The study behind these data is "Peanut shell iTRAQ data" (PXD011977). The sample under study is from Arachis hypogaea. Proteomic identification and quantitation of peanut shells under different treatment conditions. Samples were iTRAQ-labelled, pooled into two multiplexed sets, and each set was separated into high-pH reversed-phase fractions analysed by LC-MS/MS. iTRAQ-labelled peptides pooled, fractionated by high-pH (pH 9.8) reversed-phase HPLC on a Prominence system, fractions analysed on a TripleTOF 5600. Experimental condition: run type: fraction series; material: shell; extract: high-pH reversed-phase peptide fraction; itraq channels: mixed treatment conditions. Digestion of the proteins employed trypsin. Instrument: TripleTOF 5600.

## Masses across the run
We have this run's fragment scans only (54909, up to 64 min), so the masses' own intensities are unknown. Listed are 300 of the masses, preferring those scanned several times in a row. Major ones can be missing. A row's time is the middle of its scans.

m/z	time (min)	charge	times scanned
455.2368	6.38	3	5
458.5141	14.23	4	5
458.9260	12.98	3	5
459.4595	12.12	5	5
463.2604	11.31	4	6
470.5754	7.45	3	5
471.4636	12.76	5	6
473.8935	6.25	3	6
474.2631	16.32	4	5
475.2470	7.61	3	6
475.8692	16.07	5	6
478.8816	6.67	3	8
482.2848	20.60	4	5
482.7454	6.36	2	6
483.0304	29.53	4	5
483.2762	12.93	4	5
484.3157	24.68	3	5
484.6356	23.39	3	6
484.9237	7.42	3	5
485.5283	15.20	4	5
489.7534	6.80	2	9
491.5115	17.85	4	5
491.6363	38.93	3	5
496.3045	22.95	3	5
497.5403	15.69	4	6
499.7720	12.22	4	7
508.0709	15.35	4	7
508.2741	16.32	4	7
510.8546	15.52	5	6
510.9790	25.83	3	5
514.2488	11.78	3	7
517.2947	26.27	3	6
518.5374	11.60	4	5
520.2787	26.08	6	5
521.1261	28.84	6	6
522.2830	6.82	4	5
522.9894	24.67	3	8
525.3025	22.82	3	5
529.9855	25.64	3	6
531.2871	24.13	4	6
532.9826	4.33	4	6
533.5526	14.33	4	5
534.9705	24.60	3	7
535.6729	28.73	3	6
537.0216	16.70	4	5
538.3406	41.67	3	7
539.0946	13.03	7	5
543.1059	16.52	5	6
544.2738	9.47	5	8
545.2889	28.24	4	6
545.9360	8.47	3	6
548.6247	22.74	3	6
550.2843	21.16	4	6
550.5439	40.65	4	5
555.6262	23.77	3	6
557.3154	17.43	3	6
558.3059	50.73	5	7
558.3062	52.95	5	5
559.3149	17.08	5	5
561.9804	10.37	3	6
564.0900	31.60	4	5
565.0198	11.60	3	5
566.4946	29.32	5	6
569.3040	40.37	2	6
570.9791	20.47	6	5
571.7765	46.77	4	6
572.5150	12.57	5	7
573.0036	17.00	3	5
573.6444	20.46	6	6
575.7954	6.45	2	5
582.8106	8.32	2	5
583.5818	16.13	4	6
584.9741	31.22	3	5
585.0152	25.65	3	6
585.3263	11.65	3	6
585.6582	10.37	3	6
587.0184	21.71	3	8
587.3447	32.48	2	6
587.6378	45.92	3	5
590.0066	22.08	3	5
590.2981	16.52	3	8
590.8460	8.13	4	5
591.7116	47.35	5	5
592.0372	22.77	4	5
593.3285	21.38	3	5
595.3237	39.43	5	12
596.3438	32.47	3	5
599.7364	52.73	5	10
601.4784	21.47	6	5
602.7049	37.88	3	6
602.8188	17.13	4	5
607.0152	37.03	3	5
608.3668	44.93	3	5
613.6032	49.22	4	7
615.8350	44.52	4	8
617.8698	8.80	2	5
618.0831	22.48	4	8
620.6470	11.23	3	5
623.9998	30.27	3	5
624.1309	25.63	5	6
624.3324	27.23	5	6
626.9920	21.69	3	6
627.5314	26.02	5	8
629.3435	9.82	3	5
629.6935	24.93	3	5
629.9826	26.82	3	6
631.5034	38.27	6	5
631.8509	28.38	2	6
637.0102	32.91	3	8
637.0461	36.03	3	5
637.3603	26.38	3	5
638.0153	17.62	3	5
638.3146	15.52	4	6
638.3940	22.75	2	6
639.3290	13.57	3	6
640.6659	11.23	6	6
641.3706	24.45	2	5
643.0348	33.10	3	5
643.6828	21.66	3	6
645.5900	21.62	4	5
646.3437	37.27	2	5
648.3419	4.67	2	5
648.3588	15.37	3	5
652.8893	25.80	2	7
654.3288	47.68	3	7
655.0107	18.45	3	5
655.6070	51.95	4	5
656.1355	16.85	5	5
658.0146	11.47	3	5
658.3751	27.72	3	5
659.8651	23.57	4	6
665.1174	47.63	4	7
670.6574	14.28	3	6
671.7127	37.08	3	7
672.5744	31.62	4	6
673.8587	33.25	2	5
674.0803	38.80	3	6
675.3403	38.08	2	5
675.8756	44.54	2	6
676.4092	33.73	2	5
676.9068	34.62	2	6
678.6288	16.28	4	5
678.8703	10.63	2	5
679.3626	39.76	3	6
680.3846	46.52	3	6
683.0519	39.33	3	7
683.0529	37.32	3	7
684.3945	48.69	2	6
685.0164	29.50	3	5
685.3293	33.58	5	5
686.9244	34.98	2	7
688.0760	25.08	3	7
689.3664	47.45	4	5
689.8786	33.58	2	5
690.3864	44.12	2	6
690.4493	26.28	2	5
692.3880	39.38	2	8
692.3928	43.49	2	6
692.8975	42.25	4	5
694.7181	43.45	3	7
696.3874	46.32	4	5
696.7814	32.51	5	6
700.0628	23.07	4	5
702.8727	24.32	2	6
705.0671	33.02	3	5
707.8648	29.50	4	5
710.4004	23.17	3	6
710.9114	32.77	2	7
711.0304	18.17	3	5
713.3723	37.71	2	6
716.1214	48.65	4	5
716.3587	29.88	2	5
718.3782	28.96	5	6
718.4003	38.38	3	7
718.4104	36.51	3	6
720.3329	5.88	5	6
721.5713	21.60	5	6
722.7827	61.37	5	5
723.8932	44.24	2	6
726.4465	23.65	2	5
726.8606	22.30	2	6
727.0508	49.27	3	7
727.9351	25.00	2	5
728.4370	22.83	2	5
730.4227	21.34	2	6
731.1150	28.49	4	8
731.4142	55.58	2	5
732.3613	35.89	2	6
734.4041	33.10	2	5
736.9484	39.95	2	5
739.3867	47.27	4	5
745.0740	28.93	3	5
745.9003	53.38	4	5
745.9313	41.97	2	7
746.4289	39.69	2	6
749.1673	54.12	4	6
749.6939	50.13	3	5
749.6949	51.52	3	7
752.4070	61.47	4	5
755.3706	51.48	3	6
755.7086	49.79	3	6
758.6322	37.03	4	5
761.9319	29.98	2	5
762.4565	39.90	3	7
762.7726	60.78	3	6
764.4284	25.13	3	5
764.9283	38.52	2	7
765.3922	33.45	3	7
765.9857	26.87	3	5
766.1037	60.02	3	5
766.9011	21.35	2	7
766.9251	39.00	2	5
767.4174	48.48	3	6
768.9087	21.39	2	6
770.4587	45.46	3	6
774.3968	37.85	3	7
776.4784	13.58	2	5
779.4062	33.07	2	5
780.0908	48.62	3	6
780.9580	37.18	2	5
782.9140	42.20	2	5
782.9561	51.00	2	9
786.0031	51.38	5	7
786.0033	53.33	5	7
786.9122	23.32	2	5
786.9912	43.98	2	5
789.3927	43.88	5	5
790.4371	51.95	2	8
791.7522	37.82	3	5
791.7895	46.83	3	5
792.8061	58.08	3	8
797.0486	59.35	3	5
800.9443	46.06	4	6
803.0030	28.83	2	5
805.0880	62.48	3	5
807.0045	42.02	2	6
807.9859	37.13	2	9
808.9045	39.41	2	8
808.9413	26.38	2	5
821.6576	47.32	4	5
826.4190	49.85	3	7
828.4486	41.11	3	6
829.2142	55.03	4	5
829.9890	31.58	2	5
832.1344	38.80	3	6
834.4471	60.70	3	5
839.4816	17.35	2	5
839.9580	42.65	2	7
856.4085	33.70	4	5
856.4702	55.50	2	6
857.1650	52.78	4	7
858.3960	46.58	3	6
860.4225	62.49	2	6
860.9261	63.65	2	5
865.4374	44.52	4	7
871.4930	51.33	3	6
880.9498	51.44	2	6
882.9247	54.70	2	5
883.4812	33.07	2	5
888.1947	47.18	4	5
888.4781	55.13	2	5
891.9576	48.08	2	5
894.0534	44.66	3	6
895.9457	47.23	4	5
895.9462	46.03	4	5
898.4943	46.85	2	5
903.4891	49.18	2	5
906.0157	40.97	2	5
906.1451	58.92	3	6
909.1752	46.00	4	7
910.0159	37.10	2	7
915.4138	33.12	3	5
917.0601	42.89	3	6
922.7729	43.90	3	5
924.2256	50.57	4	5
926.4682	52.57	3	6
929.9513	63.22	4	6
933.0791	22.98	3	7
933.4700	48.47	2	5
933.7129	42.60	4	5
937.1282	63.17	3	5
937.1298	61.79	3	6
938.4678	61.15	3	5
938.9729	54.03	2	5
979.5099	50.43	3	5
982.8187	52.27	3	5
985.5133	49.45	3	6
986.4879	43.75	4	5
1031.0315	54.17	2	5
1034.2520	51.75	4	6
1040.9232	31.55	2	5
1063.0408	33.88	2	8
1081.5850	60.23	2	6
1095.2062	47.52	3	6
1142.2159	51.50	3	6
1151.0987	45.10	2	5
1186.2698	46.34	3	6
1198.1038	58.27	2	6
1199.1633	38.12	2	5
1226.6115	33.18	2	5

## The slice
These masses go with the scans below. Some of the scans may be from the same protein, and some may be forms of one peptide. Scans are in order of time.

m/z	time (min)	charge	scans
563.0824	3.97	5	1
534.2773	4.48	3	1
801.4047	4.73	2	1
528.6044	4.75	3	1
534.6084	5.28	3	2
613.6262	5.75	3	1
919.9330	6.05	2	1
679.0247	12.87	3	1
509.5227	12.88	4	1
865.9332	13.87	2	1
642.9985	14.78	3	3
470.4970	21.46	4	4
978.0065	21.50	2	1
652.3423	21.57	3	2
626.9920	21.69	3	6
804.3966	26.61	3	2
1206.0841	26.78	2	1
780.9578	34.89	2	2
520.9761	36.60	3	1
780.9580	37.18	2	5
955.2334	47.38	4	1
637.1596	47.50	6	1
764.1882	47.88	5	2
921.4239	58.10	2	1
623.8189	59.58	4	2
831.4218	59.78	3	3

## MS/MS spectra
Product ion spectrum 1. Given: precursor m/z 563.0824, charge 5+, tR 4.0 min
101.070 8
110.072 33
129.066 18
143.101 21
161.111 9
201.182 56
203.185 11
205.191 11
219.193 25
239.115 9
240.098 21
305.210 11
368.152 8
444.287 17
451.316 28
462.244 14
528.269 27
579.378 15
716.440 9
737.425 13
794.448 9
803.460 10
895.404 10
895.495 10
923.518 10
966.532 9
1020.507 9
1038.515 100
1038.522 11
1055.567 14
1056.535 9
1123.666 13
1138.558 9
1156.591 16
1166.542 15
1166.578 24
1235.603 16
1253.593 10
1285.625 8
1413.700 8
Fragment assignments: 451.32: y1 +K(+304.21); 579.38: y2 +Q; 716.44: y3 +H; 803.46: y4 +S; 737.43: b3 +(+304.21)-RFE; 794.45: b4 +G; 462.24: b5²⁺ +E; 1038.52: b6 +D; 1166.58: b7 +Q; 1253.59: b8 +S; 1156.59: y7-H2O; 1285.63: y8-NH3; 1413.70: y9-NH3; 1020.51: b6-H2O; 1235.60: b8-H2O; 101.07: imm Q; 110.07: imm H
Match: (+304.21)-RFEGEDQSQQQQQDSHQK(+304.21) - 90%
Protein: Cupin type-1 domain-containing protein (Ahy_A06g027766, A0A445CPR7)

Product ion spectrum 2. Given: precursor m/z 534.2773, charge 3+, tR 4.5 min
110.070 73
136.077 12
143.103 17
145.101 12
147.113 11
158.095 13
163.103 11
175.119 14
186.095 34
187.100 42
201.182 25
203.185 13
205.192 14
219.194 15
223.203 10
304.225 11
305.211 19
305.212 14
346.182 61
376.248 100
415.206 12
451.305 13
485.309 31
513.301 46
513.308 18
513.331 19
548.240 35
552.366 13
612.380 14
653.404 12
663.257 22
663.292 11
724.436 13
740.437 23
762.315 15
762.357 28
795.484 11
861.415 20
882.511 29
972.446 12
Fragment assignments: 175.12: y1 +R; 548.24: y5; 663.26: y6 +D; 861.42: y8 +VV; 376.25: b1 +(+304.21)-A; 513.31: b2 +H; 612.38: b3 +V; 740.44: b4 +Q; 158.10: y1-NH3; 972.45: y9-NH3; 485.31: a2; 110.07: imm H; 305.21: intact tag
Match: (+304.21)-AHVQVVDSNGDR - 99%
Protein: Cupin type-1 domain-containing protein (Ahy_A06g027766, A0A445CPR7) (or a close relative)

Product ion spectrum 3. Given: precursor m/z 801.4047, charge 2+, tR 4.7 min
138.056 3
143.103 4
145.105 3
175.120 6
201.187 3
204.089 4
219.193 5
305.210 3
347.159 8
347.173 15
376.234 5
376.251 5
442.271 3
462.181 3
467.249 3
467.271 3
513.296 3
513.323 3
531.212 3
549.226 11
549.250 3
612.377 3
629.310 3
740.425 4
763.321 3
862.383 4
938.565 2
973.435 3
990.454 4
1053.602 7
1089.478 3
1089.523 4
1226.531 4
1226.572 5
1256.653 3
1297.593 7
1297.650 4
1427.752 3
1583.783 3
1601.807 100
Fragment assignments: 175.12: y1 +R; 347.17: y3 +GN(+0.98); 549.23: y5 +SN(+0.98); 763.32: y7 +VD; 862.38: y8 +V; 990.45: y9 +Q; 1089.52: y10 +V; 1226.57: y11 +H; 376.25: b1 +(+304.21)-A; 612.38: b3 +HV; 740.43: b4 +Q; 938.57: b6 +VV; 1053.60: b7 +D; 531.21: y5-H2O; 973.44: y9-NH3; 1601.81: parent; 305.21: intact tag
Match: (+304.21)-AHVQVVDSN(+0.98)GN(+0.98)R - 99%
Protein: Cupin type-1 domain-containing protein (Ahy_A06g027766, A0A445CPR7)

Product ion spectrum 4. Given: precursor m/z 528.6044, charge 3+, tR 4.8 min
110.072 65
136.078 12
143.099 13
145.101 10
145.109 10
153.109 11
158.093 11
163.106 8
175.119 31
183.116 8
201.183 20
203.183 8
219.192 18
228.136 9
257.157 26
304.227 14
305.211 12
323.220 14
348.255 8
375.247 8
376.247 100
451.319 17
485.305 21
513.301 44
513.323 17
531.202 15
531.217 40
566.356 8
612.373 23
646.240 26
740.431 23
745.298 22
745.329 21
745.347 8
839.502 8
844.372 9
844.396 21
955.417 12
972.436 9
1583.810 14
Relative to scan 2, this peptide measures about 17.02 Da lighter. Recurring here: that scan's b1, b2, b3, b4 and y1. Shifted by that mass: scan 2's y5 to 531.22, y6 to 646.24.
Fragment assignments: 175.12: y1 +R; 531.22: y5; 646.24: y6 +D; 745.30: y7 +V; 844.37: y8 +V; 972.44: y9 +Q; 376.25: b1 +(+304.21)-A; 513.30: b2 +H; 257.16: b2²⁺; 612.37: b3 +V; 740.43: b4 +Q; 839.50: b5 +V; 158.09: y1-NH3; 955.42: y9-NH3; 348.26: a1; 485.31: a2; 1583.81: parent; 110.07: imm H; 305.21: intact tag
Match: (+304.21)-AHVQVVDSN(-17.03)GDR - 70%; none of these - 30%
Protein: Cupin type-1 domain-containing protein (Ahy_A06g027766, A0A445CPR7) (or a close relative), if the peptide is right

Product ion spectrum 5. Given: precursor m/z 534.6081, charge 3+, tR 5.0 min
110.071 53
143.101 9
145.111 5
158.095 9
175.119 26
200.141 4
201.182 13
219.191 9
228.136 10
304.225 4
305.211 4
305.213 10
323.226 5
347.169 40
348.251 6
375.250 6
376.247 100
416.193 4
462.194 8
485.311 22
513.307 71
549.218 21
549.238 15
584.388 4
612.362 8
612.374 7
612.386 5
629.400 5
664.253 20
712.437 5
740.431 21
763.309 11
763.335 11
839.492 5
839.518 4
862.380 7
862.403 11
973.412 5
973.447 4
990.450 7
The same neutral mass as scan 3, at another charge and at about the same time. Recurring here: that scan's b3, b4, y1, y3, y5, y7, y8 and y9.
Fragment assignments: 175.12: y1 +R; 347.17: y3 +GN(+0.98); 462.19: y4 +N(+0.98); 549.22: y5 +S; 664.25: y6 +D; 763.31: y7 +V; 862.38: y8 +V; 990.45: y9 +Q; 376.25: b1 +(+304.21)-A; 513.31: b2 +H; 612.37: b3 +V; 740.43: b4 +Q; 839.49: b5 +V; 158.10: y1-NH3; 973.41: y9-NH3; 348.25: a1; 485.31: a2; 584.39: a3; 712.44: a4; 110.07: imm H; 305.21: intact tag
Match: (+304.21)-AHVQVVDSN(+0.98)GN(+0.98)R - 99%
Protein: Cupin type-1 domain-containing protein (Ahy_A06g027766, A0A445CPR7)

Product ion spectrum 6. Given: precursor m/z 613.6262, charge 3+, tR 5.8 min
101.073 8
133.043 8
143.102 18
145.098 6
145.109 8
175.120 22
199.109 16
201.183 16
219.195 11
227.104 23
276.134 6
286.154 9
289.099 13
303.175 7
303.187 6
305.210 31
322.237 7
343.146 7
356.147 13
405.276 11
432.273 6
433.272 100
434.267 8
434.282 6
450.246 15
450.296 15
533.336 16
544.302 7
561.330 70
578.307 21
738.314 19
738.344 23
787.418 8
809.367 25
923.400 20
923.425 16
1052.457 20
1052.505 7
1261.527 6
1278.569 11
Fragment assignments: 175.12: y1 +R; 303.18: y2 +Q; 450.25: y3 +F; 578.31: y4 +Q; 738.34: y5 +C(+57.02); 809.37: y6 +A; 923.43: y7 +N; 1052.46: y8 +E; 1278.57: y10 +PE; 433.27: b1 +(+304.21)-Q; 561.33: b2 +Q; 787.42: b4 +PE; 286.15: y2-NH3; 1261.53: y10-NH3; 544.30: b2-NH3; 405.28: a1; 533.34: a2; 199.11: int PE-CO; 227.10: int PE; 276.13: int QF; 289.10: int C(+57.02)Q; 356.15: int PEE; 133.04: imm C(cam); 305.21: intact tag
Match: (+304.21)-QQPEENAC(+57.02)QFQR - 99%
Protein: Cupin type-1 domain-containing protein (Ahy_A06g027766, A0A445CPR7)

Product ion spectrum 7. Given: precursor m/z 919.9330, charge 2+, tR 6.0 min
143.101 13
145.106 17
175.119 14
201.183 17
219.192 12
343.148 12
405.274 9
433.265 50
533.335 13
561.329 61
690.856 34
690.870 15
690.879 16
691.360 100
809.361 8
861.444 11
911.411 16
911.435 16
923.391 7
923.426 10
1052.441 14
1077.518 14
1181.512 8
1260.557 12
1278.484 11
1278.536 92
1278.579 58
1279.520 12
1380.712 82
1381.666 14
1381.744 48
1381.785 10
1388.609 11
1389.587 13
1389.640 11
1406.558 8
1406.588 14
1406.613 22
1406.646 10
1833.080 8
The same neutral mass as scan 6, at another charge and at about the same time. The peaks in common include scan 6's b1, b2, y1, y6, y7 and y8.
Fragment assignments: 175.12: y1 +R; 809.36: y6; 923.43: y7 +N; 1052.44: y8 +E; 1181.51: y9 +E; 1278.54: y10 +P; 1406.61: y11 +Q; 433.27: b1 +(+304.21)-Q; 561.33: b2 +Q; 1389.64: b9; 1260.56: y10-H2O; 1388.61: y11-H2O; 1389.59: y11-NH3; 405.27: a1; 533.34: a2; 911.44: parent-NH3²⁺
Match: (+304.21)-QQPEENAC(+57.02)QFQR - 99%
Protein: Cupin type-1 domain-containing protein (Ahy_A06g027766, A0A445CPR7)

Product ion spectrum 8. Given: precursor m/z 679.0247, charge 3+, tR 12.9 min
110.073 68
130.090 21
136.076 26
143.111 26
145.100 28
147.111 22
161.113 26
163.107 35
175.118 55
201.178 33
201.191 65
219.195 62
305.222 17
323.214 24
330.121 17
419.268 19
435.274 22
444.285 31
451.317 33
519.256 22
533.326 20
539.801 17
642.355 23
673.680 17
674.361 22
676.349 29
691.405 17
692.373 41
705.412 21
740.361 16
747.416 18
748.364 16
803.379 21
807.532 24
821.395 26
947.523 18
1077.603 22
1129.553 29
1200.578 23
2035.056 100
Fragment assignments: 175.12: y1 +R; 435.27: y3 +FL; 692.37: y5 +QE; 1129.55: y9; 1200.58: y10 +A; 1077.60: b7; 674.36: y5-H2O; 705.41: b3-NH3; 110.07: imm H
Match: (+304.21)-RFNLAGNHEQEFLR - 90%
Protein: Cupin type-1 domain-containing protein (Ahy_A06g027766, A0A445CPR7)

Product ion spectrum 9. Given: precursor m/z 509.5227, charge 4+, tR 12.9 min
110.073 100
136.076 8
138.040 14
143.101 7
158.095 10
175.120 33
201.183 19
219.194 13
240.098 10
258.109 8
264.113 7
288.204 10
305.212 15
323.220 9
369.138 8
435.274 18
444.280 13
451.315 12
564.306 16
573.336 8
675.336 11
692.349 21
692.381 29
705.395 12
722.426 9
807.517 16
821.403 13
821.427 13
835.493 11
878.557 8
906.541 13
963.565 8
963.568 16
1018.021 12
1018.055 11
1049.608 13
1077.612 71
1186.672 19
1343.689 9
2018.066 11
The same neutral mass as scan 8, in a different charge state and at about the same time. The peaks in common include that scan's b7, y1, y3 and y5.
Fragment assignments: 175.12: y1 +R; 288.20: y2 +L; 435.27: y3 +F; 564.31: y4 +E; 692.38: y5 +Q; 821.40: y6 +E; 722.43: b3 +(+304.21)-RFN; 835.49: b4 +L; 906.54: b5 +A; 963.57: b6 +G; 1077.61: b7 +N; 1343.69: b9 +HE; 158.10: y1-NH3; 675.34: y5-NH3; 705.40: b3-NH3; 807.52: a4; 878.56: a5; 240.10: int EQ-H2O; 258.11: int EQ; 110.07: imm H; 305.21: intact tag
Match: (+304.21)-RFNLAGNHEQEFLR - 99%
Protein: Cupin type-1 domain-containing protein (Ahy_A06g027766, A0A445CPR7)

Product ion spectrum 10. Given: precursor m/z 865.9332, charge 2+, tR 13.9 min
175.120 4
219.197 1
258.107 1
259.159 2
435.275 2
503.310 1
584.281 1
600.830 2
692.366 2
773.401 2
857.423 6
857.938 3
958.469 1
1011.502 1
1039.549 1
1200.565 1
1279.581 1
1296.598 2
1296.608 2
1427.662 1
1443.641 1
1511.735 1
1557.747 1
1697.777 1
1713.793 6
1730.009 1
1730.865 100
Against scan 8, the neutral mass is about 304.20 Da lighter. Recurring here: scan 8's y1, y3, y5 and y10. Shifted by that mass: scan 8's b7 to 773.40.
Fragment assignments: 175.12: y1 +R; 435.28: y3 +FL; 692.37: y5 +QE; 958.47: y7 +HE; 1200.57: y10 +AGN; 773.40: b7; 584.28: b10²⁺ +HEQ; 1296.61: b11 +E; 1557.75: y13-NH3; 1279.58: b11-NH3; 857.42: parent-NH3²⁺; 1730.87: parent
Match: RFNLAGNHEQEFLR - 90%
Protein: Cupin type-1 domain-containing protein (Ahy_A06g027766, A0A445CPR7)

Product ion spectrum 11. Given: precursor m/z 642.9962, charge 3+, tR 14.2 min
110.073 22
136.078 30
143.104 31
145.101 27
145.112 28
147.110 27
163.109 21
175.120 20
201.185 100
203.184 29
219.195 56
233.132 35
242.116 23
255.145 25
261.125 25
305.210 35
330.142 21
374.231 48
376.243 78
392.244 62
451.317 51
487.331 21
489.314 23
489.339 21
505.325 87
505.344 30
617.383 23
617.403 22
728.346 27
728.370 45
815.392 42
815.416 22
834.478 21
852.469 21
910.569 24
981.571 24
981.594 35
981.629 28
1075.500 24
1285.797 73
Fragment assignments: 175.12: y1 +R; 728.37: y6; 815.39: y7 +S; 1075.50: y9 +PY; 392.24: b1 +(+304.21)-S; 505.33: b2 +L; 852.47: b5 +PYS; 255.15: y2-NH3; 834.48: b5-H2O; 136.08: imm Y; 305.21: intact tag
Match: (+304.21)-SLPYSPYSP(+15.99)QSQPR - 35%; none of these - 65%
Protein: Cupin type-1 domain-containing protein (Ahy_A06g027766, A0A445CPR7), if the peptide is right

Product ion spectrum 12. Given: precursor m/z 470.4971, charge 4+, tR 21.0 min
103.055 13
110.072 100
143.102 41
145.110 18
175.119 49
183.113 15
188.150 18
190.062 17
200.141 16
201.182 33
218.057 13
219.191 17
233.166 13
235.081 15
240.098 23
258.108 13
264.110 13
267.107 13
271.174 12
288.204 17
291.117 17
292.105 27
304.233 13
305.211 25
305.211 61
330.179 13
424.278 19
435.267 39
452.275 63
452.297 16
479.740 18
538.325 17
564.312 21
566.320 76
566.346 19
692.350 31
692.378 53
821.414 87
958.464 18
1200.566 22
Relative to scan 10, this peptide measures about 148.11 Da heavier. The peaks in common include scan 10's y1, y3, y5, y7 and y10.
Fragment assignments: 175.12: y1 +R; 288.20: y2 +L; 435.27: y3 +F; 564.31: y4 +E; 692.38: y5 +Q; 821.41: y6 +E; 958.46: y7 +H; 479.74: y7²⁺; 1200.57: y10 +AGN; 452.28: b1 +(+304.21)-F; 566.32: b2 +N; 271.17: y2-NH3; 424.28: a1; 538.33: a2; 240.10: int EQ-H2O; 258.11: int EQ; 267.11: int HE; 110.07: imm H; 305.21: intact tag
Match: (+304.21)-FNLAGNHEQEFLR - 99%
Protein: Cupin type-1 domain-containing protein (Ahy_A06g027766, A0A445CPR7)

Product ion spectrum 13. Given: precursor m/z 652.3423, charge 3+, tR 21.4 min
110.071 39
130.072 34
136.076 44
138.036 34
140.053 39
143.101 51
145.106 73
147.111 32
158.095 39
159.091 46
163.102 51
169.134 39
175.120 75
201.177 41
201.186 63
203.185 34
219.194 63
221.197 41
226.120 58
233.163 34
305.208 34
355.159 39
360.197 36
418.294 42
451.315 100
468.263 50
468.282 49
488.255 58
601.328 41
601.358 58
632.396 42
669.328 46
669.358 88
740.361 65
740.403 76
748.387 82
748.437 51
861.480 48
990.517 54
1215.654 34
Fragment assignments: 175.12: y1 +R; 360.20: y3 +QG; 488.26: y4 +Q; 861.48: y7 +IFI; 990.52: y8 +E; 1215.65: y10 +PQ; 468.28: b1 +(+304.21)-Y; 669.36: b3 +SN; 158.10: y1-NH3; 355.16: int PQE; 136.08: imm Y
Match: (+304.21)-YSNAPQEIFIQQGR - 99%
Protein: Cupin type-1 domain-containing protein (Ahy_A06g027766, A0A445CPR7)

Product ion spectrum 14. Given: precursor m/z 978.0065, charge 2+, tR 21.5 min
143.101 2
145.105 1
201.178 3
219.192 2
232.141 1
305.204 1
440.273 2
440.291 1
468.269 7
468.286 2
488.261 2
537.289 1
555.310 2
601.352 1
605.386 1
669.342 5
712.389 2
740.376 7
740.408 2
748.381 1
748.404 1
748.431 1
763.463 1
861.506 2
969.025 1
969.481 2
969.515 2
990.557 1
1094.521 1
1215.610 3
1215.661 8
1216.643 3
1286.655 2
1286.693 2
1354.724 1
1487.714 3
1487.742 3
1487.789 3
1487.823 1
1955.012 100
The same neutral mass as scan 13, at another charge and at about the same time. Shared peaks include scan 13's b3, y4 and y10.
Fragment assignments: 232.14: y2 +GR; 488.26: y4 +QQ; 601.35: y5 +I; 748.40: y6 +F; 861.51: y7 +I; 1215.66: y10 +PQE; 1286.69: y11 +A; 1487.74: y13 +SN; 468.27: b1 +(+304.21)-Y; 555.31: b2 +S; 669.34: b3 +N; 740.38: b4 +A; 1094.52: b7 +PQE; 537.29: b2-H2O; 440.27: a1; 969.03: parent-H2O²⁺; 969.52: parent-NH3²⁺
Match: (+304.21)-YSNAPQEIFIQQGR - 99%
Protein: Cupin type-1 domain-containing protein (Ahy_A06g027766, A0A445CPR7)

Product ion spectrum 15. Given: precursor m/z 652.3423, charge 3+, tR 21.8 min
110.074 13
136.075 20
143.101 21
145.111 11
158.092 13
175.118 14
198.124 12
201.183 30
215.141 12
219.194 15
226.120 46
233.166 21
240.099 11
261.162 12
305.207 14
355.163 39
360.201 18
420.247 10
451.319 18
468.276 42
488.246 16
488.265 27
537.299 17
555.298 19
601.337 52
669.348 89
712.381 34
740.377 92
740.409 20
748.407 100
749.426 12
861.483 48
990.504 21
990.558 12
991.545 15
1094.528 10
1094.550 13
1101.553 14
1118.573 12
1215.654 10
The same precursor as scan 13 and at about the same time. Recurring here: scan 13's b1, b3, y1, y3, y4, y7 and y10.
Fragment assignments: 175.12: y1 +R; 360.20: y3 +QG; 488.27: y4 +Q; 601.34: y5 +I; 748.41: y6 +F; 861.48: y7 +I; 1118.57: y9 +QE; 1215.65: y10 +P; 468.28: b1 +(+304.21)-Y; 555.30: b2 +S; 669.35: b3 +N; 740.38: b4 +A; 1094.55: b7 +PQE; 158.09: y1-NH3; 1101.55: y9-NH3; 537.30: b2-H2O; 136.08: imm Y
Match: (+304.21)-YSNAPQEIFIQQGR - 99%
Protein: Cupin type-1 domain-containing protein (Ahy_A06g027766, A0A445CPR7)

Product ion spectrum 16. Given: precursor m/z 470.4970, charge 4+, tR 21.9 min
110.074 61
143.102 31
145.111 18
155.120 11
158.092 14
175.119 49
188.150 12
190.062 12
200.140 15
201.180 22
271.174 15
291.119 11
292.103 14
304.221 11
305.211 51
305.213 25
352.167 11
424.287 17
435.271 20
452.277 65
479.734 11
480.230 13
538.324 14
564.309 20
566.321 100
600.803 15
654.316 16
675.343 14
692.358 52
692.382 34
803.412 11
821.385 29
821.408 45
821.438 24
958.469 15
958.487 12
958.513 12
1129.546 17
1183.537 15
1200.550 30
The same precursor as scan 12. Shared peaks include that scan's b2, y1, y3, y4, y5, y6, y7 and y7²⁺.
Fragment assignments: 175.12: y1 +R; 435.27: y3 +FL; 564.31: y4 +E; 692.38: y5 +Q; 821.41: y6 +E; 958.47: y7 +H; 479.73: y7²⁺; 1129.55: y9 +GN; 600.80: y10²⁺ +A; 452.28: b1 +(+304.21)-F; 566.32: b2 +N; 158.09: y1-NH3; 271.17: y2-NH3; 675.34: y5-NH3; 803.41: y6-H2O; 1183.54: y10-NH3; 424.29: a1; 538.32: a2; 110.07: imm H; 305.21: intact tag
Match: (+304.21)-FNLAGNHEQEFLR - 99%
Protein: Cupin type-1 domain-containing protein (Ahy_A06g027766, A0A445CPR7)

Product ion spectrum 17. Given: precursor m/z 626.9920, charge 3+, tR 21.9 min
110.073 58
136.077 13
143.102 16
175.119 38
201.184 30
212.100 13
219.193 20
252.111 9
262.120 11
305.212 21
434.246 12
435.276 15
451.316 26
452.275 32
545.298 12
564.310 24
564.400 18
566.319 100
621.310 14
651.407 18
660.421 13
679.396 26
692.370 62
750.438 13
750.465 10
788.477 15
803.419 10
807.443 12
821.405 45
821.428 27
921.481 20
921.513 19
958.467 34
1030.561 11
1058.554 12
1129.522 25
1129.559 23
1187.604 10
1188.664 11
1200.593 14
The same neutral mass as scan 16, at another charge and at about the same time. The peaks in common include that scan's b2, y1, y3, y4, y5, y6, y7 and y9.
Fragment assignments: 175.12: y1 +R; 435.28: y3 +FL; 564.31: y4 +E; 692.37: y5 +Q; 821.41: y6 +E; 958.47: y7 +H; 1129.52: y9 +GN; 1200.59: y10 +A; 452.28: b1 +(+304.21)-F; 566.32: b2 +N; 679.40: b3 +L; 750.44: b4 +A; 921.51: b6 +GN; 1058.55: b7 +H; 1187.60: b8 +E; 803.42: y6-H2O; 651.41: a3; 1030.56: a7; 621.31: parent-NH3³⁺; 110.07: imm H; 305.21: intact tag
Match: (+304.21)-FNLAGNHEQEFLR - 99%
Protein: Cupin type-1 domain-containing protein (Ahy_A06g027766, A0A445CPR7)

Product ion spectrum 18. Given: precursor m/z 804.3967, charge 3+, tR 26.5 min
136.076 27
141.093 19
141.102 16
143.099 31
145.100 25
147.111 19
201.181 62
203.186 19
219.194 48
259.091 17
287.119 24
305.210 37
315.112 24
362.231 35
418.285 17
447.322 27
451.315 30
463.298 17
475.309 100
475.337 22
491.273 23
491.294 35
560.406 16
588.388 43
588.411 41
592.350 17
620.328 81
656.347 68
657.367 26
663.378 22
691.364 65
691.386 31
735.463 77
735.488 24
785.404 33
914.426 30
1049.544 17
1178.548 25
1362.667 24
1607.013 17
Fragment assignments: 656.35: y6; 785.40: y7 +E; 914.43: y8 +E; 1178.55: y10 +TY; 362.23: b1 +(+304.21)-G; 475.31: b2 +L; 588.41: b3 +I; 735.46: b4 +F; 447.32: a2; 560.41: a3; 315.11: int PGC(+57.02); 136.08: imm Y; 305.21: intact tag
Match: (+304.21)-GLIFPGC(+57.02)PSTYEEPAQQGR - 90%
Protein: Cupin type-1 domain-containing protein (Ahy_A06g027766, A0A445CPR7)

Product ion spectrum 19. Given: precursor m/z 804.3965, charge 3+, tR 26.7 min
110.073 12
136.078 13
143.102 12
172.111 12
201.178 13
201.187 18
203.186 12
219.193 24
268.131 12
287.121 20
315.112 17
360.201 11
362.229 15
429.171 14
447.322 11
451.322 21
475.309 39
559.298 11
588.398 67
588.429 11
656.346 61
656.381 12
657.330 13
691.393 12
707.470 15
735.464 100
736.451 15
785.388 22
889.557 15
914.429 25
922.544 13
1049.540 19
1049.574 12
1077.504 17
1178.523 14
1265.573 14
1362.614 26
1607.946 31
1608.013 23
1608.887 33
Same precursor as scan 18 and at about the same time. Shared peaks include that scan's b1, b2, b3, b4, y6, y7, y8 and y10.
Fragment assignments: 360.20: y3 +QGR; 559.30: y5 +AQ; 656.35: y6 +P; 785.39: y7 +E; 914.43: y8 +E; 1077.50: y9 +Y; 1178.52: y10 +T; 1265.57: y11 +S; 1362.61: y12 +P; 362.23: b1 +(+304.21)-G; 475.31: b2 +L; 588.40: b3 +I; 735.46: b4 +F; 889.56: b6 +PG; 1049.57: b7 +C(+57.02); 447.32: a2; 707.47: a4; 315.11: int PGC(+57.02); 136.08: imm Y
Match: (+304.21)-GLIFPGC(+57.02)PSTYEEPAQQGR - 99%
Protein: Cupin type-1 domain-containing protein (Ahy_A06g027766, A0A445CPR7)

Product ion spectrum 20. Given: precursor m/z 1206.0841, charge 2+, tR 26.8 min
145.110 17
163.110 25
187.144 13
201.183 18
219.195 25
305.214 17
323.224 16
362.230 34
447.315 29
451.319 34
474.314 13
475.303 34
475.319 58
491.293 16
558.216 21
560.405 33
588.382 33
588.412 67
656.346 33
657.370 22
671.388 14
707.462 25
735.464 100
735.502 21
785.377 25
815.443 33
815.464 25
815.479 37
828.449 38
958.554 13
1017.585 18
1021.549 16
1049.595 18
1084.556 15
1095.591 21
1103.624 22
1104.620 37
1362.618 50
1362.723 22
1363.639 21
Same neutral mass as scan 19, in a different charge state and at about the same time. Shared peaks include that scan's b1, b2, b3, b4, b7, y6, y7 and y12.
Fragment assignments: 656.35: y6; 785.38: y7 +E; 1362.62: y12; 362.23: b1 +(+304.21)-G; 475.32: b2 +L; 588.41: b3 +I; 735.46: b4 +F; 1049.60: b7 +PGC(+57.02); 447.32: a2; 560.41: a3
Match: (+304.21)-GLIFPGC(+57.02)PSTYEEPAQQGR - 75%; none of these - 25%
Protein: Cupin type-1 domain-containing protein (Ahy_A06g027766, A0A445CPR7), if the peptide is right

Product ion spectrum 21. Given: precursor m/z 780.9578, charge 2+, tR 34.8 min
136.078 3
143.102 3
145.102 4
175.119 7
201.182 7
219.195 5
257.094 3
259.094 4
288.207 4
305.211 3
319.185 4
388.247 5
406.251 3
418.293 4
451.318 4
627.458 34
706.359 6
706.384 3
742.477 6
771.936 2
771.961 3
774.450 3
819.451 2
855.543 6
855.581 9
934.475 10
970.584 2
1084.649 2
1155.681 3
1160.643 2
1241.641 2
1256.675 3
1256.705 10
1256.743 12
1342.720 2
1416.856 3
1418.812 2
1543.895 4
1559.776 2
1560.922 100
Fragment assignments: 175.12: y1 +R; 288.21: y2 +L; 627.46: y5 +LLI; 742.48: y6 +N(+0.98); 855.58: y7 +L; 970.58: y8 +D; 1084.65: y9 +N; 1155.68: y10 +A; 706.36: b4; 819.45: b5 +L; 934.48: b6 +N(+0.98); 1160.64: b8 +LL; 1256.71: b9-NH3; 771.96: parent-H2O²⁺; 1560.92: parent; 305.21: intact tag
Match: (+304.21)-TANDLN(+0.98)LLILR - 99%
Protein: Cupin type-1 domain-containing protein (Ahy_A06g027766, A0A445CPR7)

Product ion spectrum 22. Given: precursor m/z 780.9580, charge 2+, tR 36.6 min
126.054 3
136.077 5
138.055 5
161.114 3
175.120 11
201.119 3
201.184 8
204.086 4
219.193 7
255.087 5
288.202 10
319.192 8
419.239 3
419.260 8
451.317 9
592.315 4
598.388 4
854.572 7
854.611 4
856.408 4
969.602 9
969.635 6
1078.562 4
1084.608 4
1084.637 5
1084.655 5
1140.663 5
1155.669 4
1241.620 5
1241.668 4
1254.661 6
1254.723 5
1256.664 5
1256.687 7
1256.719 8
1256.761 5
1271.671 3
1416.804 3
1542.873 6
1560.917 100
Same precursor as scan 21, but 2 min later. A modification may sit on another residue here, which would move the fragments between the two sites. Recurring here: that scan's y1, y2, y9 and y10.
Fragment assignments: 175.12: y1 +R; 288.20: y2 +L; 854.57: y7; 969.60: y8 +D; 1084.64: y9 +N(+0.98); 1155.67: y10 +A; 592.32: b3 +(+304.21)-TAN(+0.98); 1256.72: b9-NH3; 1560.92: parent
Match: (+304.21)-TAN(+0.98)DLNLLILR - 99%
Protein: Cupin type-1 domain-containing protein (Ahy_A06g027766, A0A445CPR7)

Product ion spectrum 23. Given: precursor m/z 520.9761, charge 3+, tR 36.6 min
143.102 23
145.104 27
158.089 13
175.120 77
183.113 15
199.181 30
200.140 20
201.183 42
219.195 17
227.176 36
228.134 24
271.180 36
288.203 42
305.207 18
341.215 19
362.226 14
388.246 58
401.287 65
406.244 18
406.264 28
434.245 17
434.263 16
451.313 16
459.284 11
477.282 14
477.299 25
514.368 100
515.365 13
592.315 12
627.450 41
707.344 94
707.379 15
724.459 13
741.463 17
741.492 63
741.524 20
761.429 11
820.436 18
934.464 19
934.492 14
The same neutral mass as scan 22, at another charge and at about the same time. The peaks in common include scan 22's b3, y1 and y2.
Fragment assignments: 175.12: y1 +R; 288.20: y2 +L; 401.29: y3 +I; 514.37: y4 +L; 627.45: y5 +L; 741.49: y6 +N; 406.26: b1 +(+304.21)-T; 477.30: b2 +A; 592.32: b3 +N(+0.98); 707.34: b4 +D; 820.44: b5 +L; 934.46: b6 +N; 271.18: y2-NH3; 724.46: y6-NH3; 459.28: b2-H2O; 199.18: int LL-CO; 200.14: int LN-CO; 227.18: int LL; 228.13: int LN; 341.22: int LNL
Match: (+304.21)-TAN(+0.98)DLNLLILR - 99%
Protein: Cupin type-1 domain-containing protein (Ahy_A06g027766, A0A445CPR7)

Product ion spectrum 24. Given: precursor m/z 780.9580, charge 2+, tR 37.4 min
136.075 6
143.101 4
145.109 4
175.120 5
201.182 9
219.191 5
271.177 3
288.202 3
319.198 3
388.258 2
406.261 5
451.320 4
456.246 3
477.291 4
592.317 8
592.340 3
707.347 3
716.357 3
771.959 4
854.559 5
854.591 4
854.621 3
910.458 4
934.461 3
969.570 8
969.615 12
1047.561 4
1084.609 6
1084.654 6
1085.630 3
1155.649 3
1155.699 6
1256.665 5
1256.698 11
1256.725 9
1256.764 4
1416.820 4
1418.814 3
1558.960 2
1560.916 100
The same precursor as scan 22. Shared peaks include scan 22's b3, y1, y2, y7, y8 and y9.
Fragment assignments: 175.12: y1 +R; 288.20: y2 +L; 854.59: y7; 969.62: y8 +D; 1084.65: y9 +N(+0.98); 406.26: b1 +(+304.21)-T; 477.29: b2 +A; 592.32: b3 +N(+0.98); 707.35: b4 +D; 934.46: b6 +LN; 1047.56: b7 +L; 271.18: y2-NH3; 1256.70: b9-NH3; 771.96: parent-H2O²⁺; 1560.92: parent; 456.25: int DLNL
Match: (+304.21)-TAN(+0.98)DLNLLILR - 99%
Protein: Cupin type-1 domain-containing protein (Ahy_A06g027766, A0A445CPR7)

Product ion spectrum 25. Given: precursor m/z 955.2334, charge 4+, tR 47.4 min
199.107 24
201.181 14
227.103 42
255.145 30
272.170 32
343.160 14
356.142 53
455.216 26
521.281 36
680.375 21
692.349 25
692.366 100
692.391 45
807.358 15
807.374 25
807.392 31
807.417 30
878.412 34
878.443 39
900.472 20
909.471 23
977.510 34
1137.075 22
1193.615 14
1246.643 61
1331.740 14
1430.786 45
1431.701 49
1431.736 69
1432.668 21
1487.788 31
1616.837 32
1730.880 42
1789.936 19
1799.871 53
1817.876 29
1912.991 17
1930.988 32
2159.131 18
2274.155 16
Fragment assignments: 272.17: y2 +PR; 692.37: y6; 807.39: y7 +N(+0.98); 878.44: y8 +A; 977.51: y9 +V; 1431.70: y13; 521.28: b2 +(+304.21)-TD; 1246.64: b9; 680.38: b10²⁺ +L; 1430.79: b11 +A; 1487.79: b12 +G; 1616.84: b13 +E; 1730.88: b14 +N; 909.47: b15²⁺ +S; 1930.99: b16 +I; 2159.13: b18 +ID; 1137.08: b19²⁺ +N; 1193.62: b20²⁺ +L; 255.15: y2-NH3; 878.41: y16-H2O²⁺; 1912.99: b16-H2O; 199.11: int PE-CO; 227.10: int PE; 343.16: int IDN; 356.14: int PEE
Match: (+304.21)-TDSRPSIANLAGENSIIDNLPEEVVAN(+0.98)SYGLPR selected as M+1 - 90%
Protein: Cupin type-1 domain-containing protein (Ahy_A06g027766, A0A445CPR7)

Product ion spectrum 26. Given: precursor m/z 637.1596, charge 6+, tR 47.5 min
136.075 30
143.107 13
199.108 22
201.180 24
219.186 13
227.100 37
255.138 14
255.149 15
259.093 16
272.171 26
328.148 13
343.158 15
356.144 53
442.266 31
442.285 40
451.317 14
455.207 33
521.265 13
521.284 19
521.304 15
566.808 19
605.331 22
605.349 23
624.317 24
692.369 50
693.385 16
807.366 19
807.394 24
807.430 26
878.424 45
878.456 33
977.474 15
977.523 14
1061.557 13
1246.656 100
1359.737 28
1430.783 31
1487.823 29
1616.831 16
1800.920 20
Fragment assignments: 272.17: y2 +PR; 442.29: y4 +GL; 605.35: y5 +Y; 692.37: y6 +S; 807.39: y7 +N(+0.98); 878.42: y8 +A; 977.52: y9 +V; 521.28: b2 +(+304.21)-TD; 566.81: b8²⁺; 1246.66: b9 +N; 1359.74: b10 +L; 1430.78: b11 +A; 1487.82: b12 +G; 1616.83: b13 +E; 255.15: y2-NH3; 1800.92: b15-NH3; 199.11: int PE-CO; 227.10: int PE; 259.09: int EE; 343.16: int IDN; 356.14: int PEE; 136.08: imm Y
Match: (+304.21)-TDSRPSIANLAGENSIIDNLPEEVVAN(+0.98)SYGLPR selected as M+1 - 75%; (+304.21)-TDSRPSIANLAGENSIIDN(+0.98)LPEEVVAN(+0.98)SYGLPR - 5%; (+304.21)-TDSRPSIANLAGEN(+0.98)SIIDNLPEEVVAN(+0.98)SYGLPR - 5%
Protein: Cupin type-1 domain-containing protein (Ahy_A06g027766, A0A445CPR7)

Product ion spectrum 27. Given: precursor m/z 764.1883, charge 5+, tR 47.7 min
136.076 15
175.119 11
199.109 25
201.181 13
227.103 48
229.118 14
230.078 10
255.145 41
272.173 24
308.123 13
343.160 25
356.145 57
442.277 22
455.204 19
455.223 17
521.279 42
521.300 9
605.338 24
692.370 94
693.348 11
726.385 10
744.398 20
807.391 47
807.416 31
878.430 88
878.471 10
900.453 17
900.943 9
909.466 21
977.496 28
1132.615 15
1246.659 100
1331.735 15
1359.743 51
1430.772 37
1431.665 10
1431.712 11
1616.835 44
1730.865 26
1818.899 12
Fragment assignments: 175.12: y1 +R; 272.17: y2 +P; 442.28: y4 +GL; 605.34: y5 +Y; 692.37: y6 +S; 807.39: y7 +N(+0.98); 878.43: y8 +A; 977.50: y9 +V; 1431.71: y13; 521.28: b2 +(+304.21)-TD; 1132.62: b8; 1246.66: b9 +N; 1359.74: b10 +L; 1430.77: b11 +A; 744.40: b12²⁺ +G; 1616.84: b13 +E; 1730.87: b14 +N; 909.47: b15²⁺ +S; 255.15: y2-NH3; 900.45: b15-H2O²⁺; 900.94: b15-NH3²⁺; 227.10: int PE; 229.12: int ID; 230.08: int DN; 308.12: int SYG; 343.16: int IDN; 356.15: int PEE; 136.08: imm Y
Match: (+304.21)-TDSRPSIANLAGENSIIDNLPEEVVAN(+0.98)SYGLPR - 98%
Protein: Cupin type-1 domain-containing protein (Ahy_A06g027766, A0A445CPR7)

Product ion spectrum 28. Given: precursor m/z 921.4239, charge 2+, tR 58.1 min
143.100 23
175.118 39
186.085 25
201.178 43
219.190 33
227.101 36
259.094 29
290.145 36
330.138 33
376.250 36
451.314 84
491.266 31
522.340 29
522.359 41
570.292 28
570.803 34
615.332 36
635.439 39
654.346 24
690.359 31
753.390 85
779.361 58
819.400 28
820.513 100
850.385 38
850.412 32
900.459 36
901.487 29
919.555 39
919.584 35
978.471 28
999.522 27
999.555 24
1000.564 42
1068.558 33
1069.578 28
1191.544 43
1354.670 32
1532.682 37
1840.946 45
Fragment assignments: 376.25: b1 +(+304.21)-A; 690.36: b4 +GQE; 819.40: b5 +E; 1191.54: b8 +ENE
Match: (+304.21)-AGQEEENEGGNIFSG - 40%; none of these - 60%
Protein: Cupin type-1 domain-containing protein (Ahy_A06g027766, A0A445CPR7), if the peptide is right

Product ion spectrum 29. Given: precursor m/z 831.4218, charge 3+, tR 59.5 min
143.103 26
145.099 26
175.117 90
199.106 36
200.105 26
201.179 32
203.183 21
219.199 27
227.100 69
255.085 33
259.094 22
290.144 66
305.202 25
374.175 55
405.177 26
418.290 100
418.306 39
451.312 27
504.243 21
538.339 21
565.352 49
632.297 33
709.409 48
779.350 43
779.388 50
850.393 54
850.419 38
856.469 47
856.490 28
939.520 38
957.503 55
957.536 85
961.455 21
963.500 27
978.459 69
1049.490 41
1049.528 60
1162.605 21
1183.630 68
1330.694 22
Fragment assignments: 175.12: y1 +R; 290.14: y2 +D; 405.18: y3 +D; 504.24: y4 +V; 632.30: y5 +Q; 850.39: y7 +AF; 978.46: y8 +Q; 1049.49: y9 +A; 1162.61: y10 +L; 418.29: b1 +(+304.21)-I; 709.41: b4 +FSG; 856.49: b5 +F; 957.54: b6 +T; 1183.63: b8 +PE; 1330.69: b9 +F; 961.46: y8-NH3; 939.52: b6-H2O; 199.11: int TP; 227.10: int PE
Match: (+304.21)-IFSGFTPEFLAQAFQVDDR - 99%
Protein: Cupin type-1 domain-containing protein (Ahy_A06g027766, A0A445CPR7)

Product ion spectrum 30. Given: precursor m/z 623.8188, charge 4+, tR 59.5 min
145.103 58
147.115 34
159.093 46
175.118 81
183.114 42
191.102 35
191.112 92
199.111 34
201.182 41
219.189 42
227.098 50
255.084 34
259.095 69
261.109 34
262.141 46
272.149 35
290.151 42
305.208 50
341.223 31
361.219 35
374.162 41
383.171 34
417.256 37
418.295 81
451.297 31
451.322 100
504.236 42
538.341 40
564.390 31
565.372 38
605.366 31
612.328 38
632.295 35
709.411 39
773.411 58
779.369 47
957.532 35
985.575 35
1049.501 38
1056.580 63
The same neutral mass as scan 29, in a different charge state and at about the same time. The peaks in common include scan 29's b1, b4, b6, y1, y2, y4, y5 and y9.
Fragment assignments: 175.12: y1 +R; 290.15: y2 +D; 504.24: y4 +VD; 632.30: y5 +Q; 779.37: y6 +F; 1049.50: y9 +AQA; 418.30: b1 +(+304.21)-I; 565.37: b2 +F; 709.41: b4 +SG; 957.53: b6 +FT
Match: (+304.21)-IFSGFTPEFLAQAFQVDDR - 99%
Protein: Cupin type-1 domain-containing protein (Ahy_A06g027766, A0A445CPR7)

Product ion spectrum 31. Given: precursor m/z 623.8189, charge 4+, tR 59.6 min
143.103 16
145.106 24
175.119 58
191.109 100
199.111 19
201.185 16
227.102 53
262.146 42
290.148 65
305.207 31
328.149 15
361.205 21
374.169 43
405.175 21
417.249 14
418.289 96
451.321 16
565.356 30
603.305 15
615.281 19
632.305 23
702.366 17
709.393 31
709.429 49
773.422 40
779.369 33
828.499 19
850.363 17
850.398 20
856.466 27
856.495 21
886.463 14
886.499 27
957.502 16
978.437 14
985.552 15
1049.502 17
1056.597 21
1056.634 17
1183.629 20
The same precursor as scan 30 and at about the same time. Recurring here: that scan's b1, y1, y2, y5, y6 and y9.
Fragment assignments: 175.12: y1 +R; 290.15: y2 +D; 405.18: y3 +D; 632.31: y5 +QV; 779.37: y6 +F; 850.40: y7 +A; 1049.50: y9 +AQ; 418.29: b1 +(+304.21)-I; 565.36: b2 +F; 709.43: b4 +SG; 856.50: b5 +F; 1183.63: b8 +TPE; 615.28: y5-NH3; 828.50: a5; 227.10: int PE; 328.15: int TPE; 374.17: int PEF
Match: (+304.21)-IFSGFTPEFLAQAFQVDDR - 99%
Protein: Cupin type-1 domain-containing protein (Ahy_A06g027766, A0A445CPR7)

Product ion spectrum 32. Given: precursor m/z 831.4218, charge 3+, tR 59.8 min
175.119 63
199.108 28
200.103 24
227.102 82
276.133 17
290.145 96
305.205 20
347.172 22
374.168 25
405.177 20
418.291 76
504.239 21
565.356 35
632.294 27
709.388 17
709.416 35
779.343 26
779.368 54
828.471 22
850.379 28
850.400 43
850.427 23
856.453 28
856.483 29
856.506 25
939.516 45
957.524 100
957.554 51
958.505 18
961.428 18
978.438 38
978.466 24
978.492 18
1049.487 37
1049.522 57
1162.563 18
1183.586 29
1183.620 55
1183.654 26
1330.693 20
Same precursor as scan 29 and at about the same time. The peaks in common include that scan's y1, y2, y3, y4, y5, y7, y8 and y9.
Fragment assignments: 175.12: y1 +R; 290.15: y2 +D; 405.18: y3 +D; 504.24: y4 +V; 632.29: y5 +Q; 779.37: y6 +F; 850.40: y7 +A; 978.47: y8 +Q; 1049.49: y9 +A; 1162.56: y10 +L; 418.29: b1 +(+304.21)-I; 565.36: b2 +F; 709.42: b4 +SG; 856.48: b5 +F; 957.52: b6 +T; 1183.62: b8 +PE; 1330.69: b9 +F; 961.43: y8-NH3; 939.52: b6-H2O; 199.11: int TP; 200.10: int AQ; 227.10: int PE; 276.13: int FQ; 347.17: int QAF; 374.17: int PEF
Match: (+304.21)-IFSGFTPEFLAQAFQVDDR - 99%
Protein: Cupin type-1 domain-containing protein (Ahy_A06g027766, A0A445CPR7)

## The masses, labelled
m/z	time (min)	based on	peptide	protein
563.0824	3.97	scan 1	(+304.21)-RFEGEDQSQQQQQDSHQK(+304.21)	Cupin type-1 domain-containing protein (A0A445CPR7)
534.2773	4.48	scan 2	(+304.21)-AHVQVVDSNGDR	Cupin type-1 domain-containing protein (A0A445CPR7) (or a close relative)
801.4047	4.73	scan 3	(+304.21)-AHVQVVDSN(+0.98)GN(+0.98)R	Cupin type-1 domain-containing protein (A0A445CPR7)
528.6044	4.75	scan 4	(+304.21)-AHVQVVDSN(-17.03)GDR (uncertain)	Cupin type-1 domain-containing protein (A0A445CPR7) (or a close relative), if the peptide is right
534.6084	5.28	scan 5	(+304.21)-AHVQVVDSN(+0.98)GN(+0.98)R	Cupin type-1 domain-containing protein (A0A445CPR7)
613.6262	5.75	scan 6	(+304.21)-QQPEENAC(+57.02)QFQR	Cupin type-1 domain-containing protein (A0A445CPR7)
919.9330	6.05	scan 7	(+304.21)-QQPEENAC(+57.02)QFQR	Cupin type-1 domain-containing protein (A0A445CPR7)
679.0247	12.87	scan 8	(+304.21)-RFNLAGNHEQEFLR	Cupin type-1 domain-containing protein (A0A445CPR7)
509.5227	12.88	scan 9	(+304.21)-RFNLAGNHEQEFLR	Cupin type-1 domain-containing protein (A0A445CPR7)
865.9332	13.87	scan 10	RFNLAGNHEQEFLR	Cupin type-1 domain-containing protein (A0A445CPR7)
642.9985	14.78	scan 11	(+304.21)-SLPYSPYSP(+15.99)QSQPR (only a guess)	Cupin type-1 domain-containing protein (A0A445CPR7), if the peptide is right
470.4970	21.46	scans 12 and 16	(+304.21)-FNLAGNHEQEFLR	Cupin type-1 domain-containing protein (A0A445CPR7)
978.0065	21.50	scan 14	(+304.21)-YSNAPQEIFIQQGR	Cupin type-1 domain-containing protein (A0A445CPR7)
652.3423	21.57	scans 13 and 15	(+304.21)-YSNAPQEIFIQQGR	Cupin type-1 domain-containing protein (A0A445CPR7)
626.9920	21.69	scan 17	(+304.21)-FNLAGNHEQEFLR	Cupin type-1 domain-containing protein (A0A445CPR7)
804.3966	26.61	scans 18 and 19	(+304.21)-GLIFPGC(+57.02)PSTYEEPAQQGR	Cupin type-1 domain-containing protein (A0A445CPR7)
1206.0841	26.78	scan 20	(+304.21)-GLIFPGC(+57.02)PSTYEEPAQQGR (uncertain)	Cupin type-1 domain-containing protein (A0A445CPR7), if the peptide is right
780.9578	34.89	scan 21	(+304.21)-TANDLN(+0.98)LLILR	Cupin type-1 domain-containing protein (A0A445CPR7)
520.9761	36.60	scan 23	(+304.21)-TAN(+0.98)DLNLLILR	Cupin type-1 domain-containing protein (A0A445CPR7)
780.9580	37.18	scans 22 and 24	(+304.21)-TAN(+0.98)DLNLLILR	Cupin type-1 domain-containing protein (A0A445CPR7)
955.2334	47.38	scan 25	(+304.21)-TDSRPSIANLAGENSIIDNLPEEVVAN(+0.98)SYGLPR selected as M+1	Cupin type-1 domain-containing protein (A0A445CPR7)
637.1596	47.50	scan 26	(+304.21)-TDSRPSIANLAGENSIIDNLPEEVVAN(+0.98)SYGLPR selected as M+1 (modification uncertain)	Cupin type-1 domain-containing protein (A0A445CPR7)
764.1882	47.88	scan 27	(+304.21)-TDSRPSIANLAGENSIIDNLPEEVVAN(+0.98)SYGLPR	Cupin type-1 domain-containing protein (A0A445CPR7)
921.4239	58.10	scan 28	(+304.21)-AGQEEENEGGNIFSG (only a guess)	Cupin type-1 domain-containing protein (A0A445CPR7), if the peptide is right
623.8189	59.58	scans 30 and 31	(+304.21)-IFSGFTPEFLAQAFQVDDR	Cupin type-1 domain-containing protein (A0A445CPR7)
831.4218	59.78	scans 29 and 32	(+304.21)-IFSGFTPEFLAQAFQVDDR	Cupin type-1 domain-containing protein (A0A445CPR7)

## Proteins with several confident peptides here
- Scans 1, 2, 3, 5, 6, 7, 8, 9, 10, 12, 13, 14, 15, 16, 17, 18, 19, 21, 22, 23, 24, 25, 26, 27, 29, 30, 31 and 32: 11 peptides of Cupin type-1 domain-containing protein (Ahy_A06g027766, A0A445CPR7). These scans cover residues 25-36, 85-98, 102-120, 130-147, 196-209, 260-278, 376-386, 422-433 and 469-501 of its 528 residues. 1 of the peptides could also come from a close relative. Scans 4, 11, 20 and 28 may belong here too.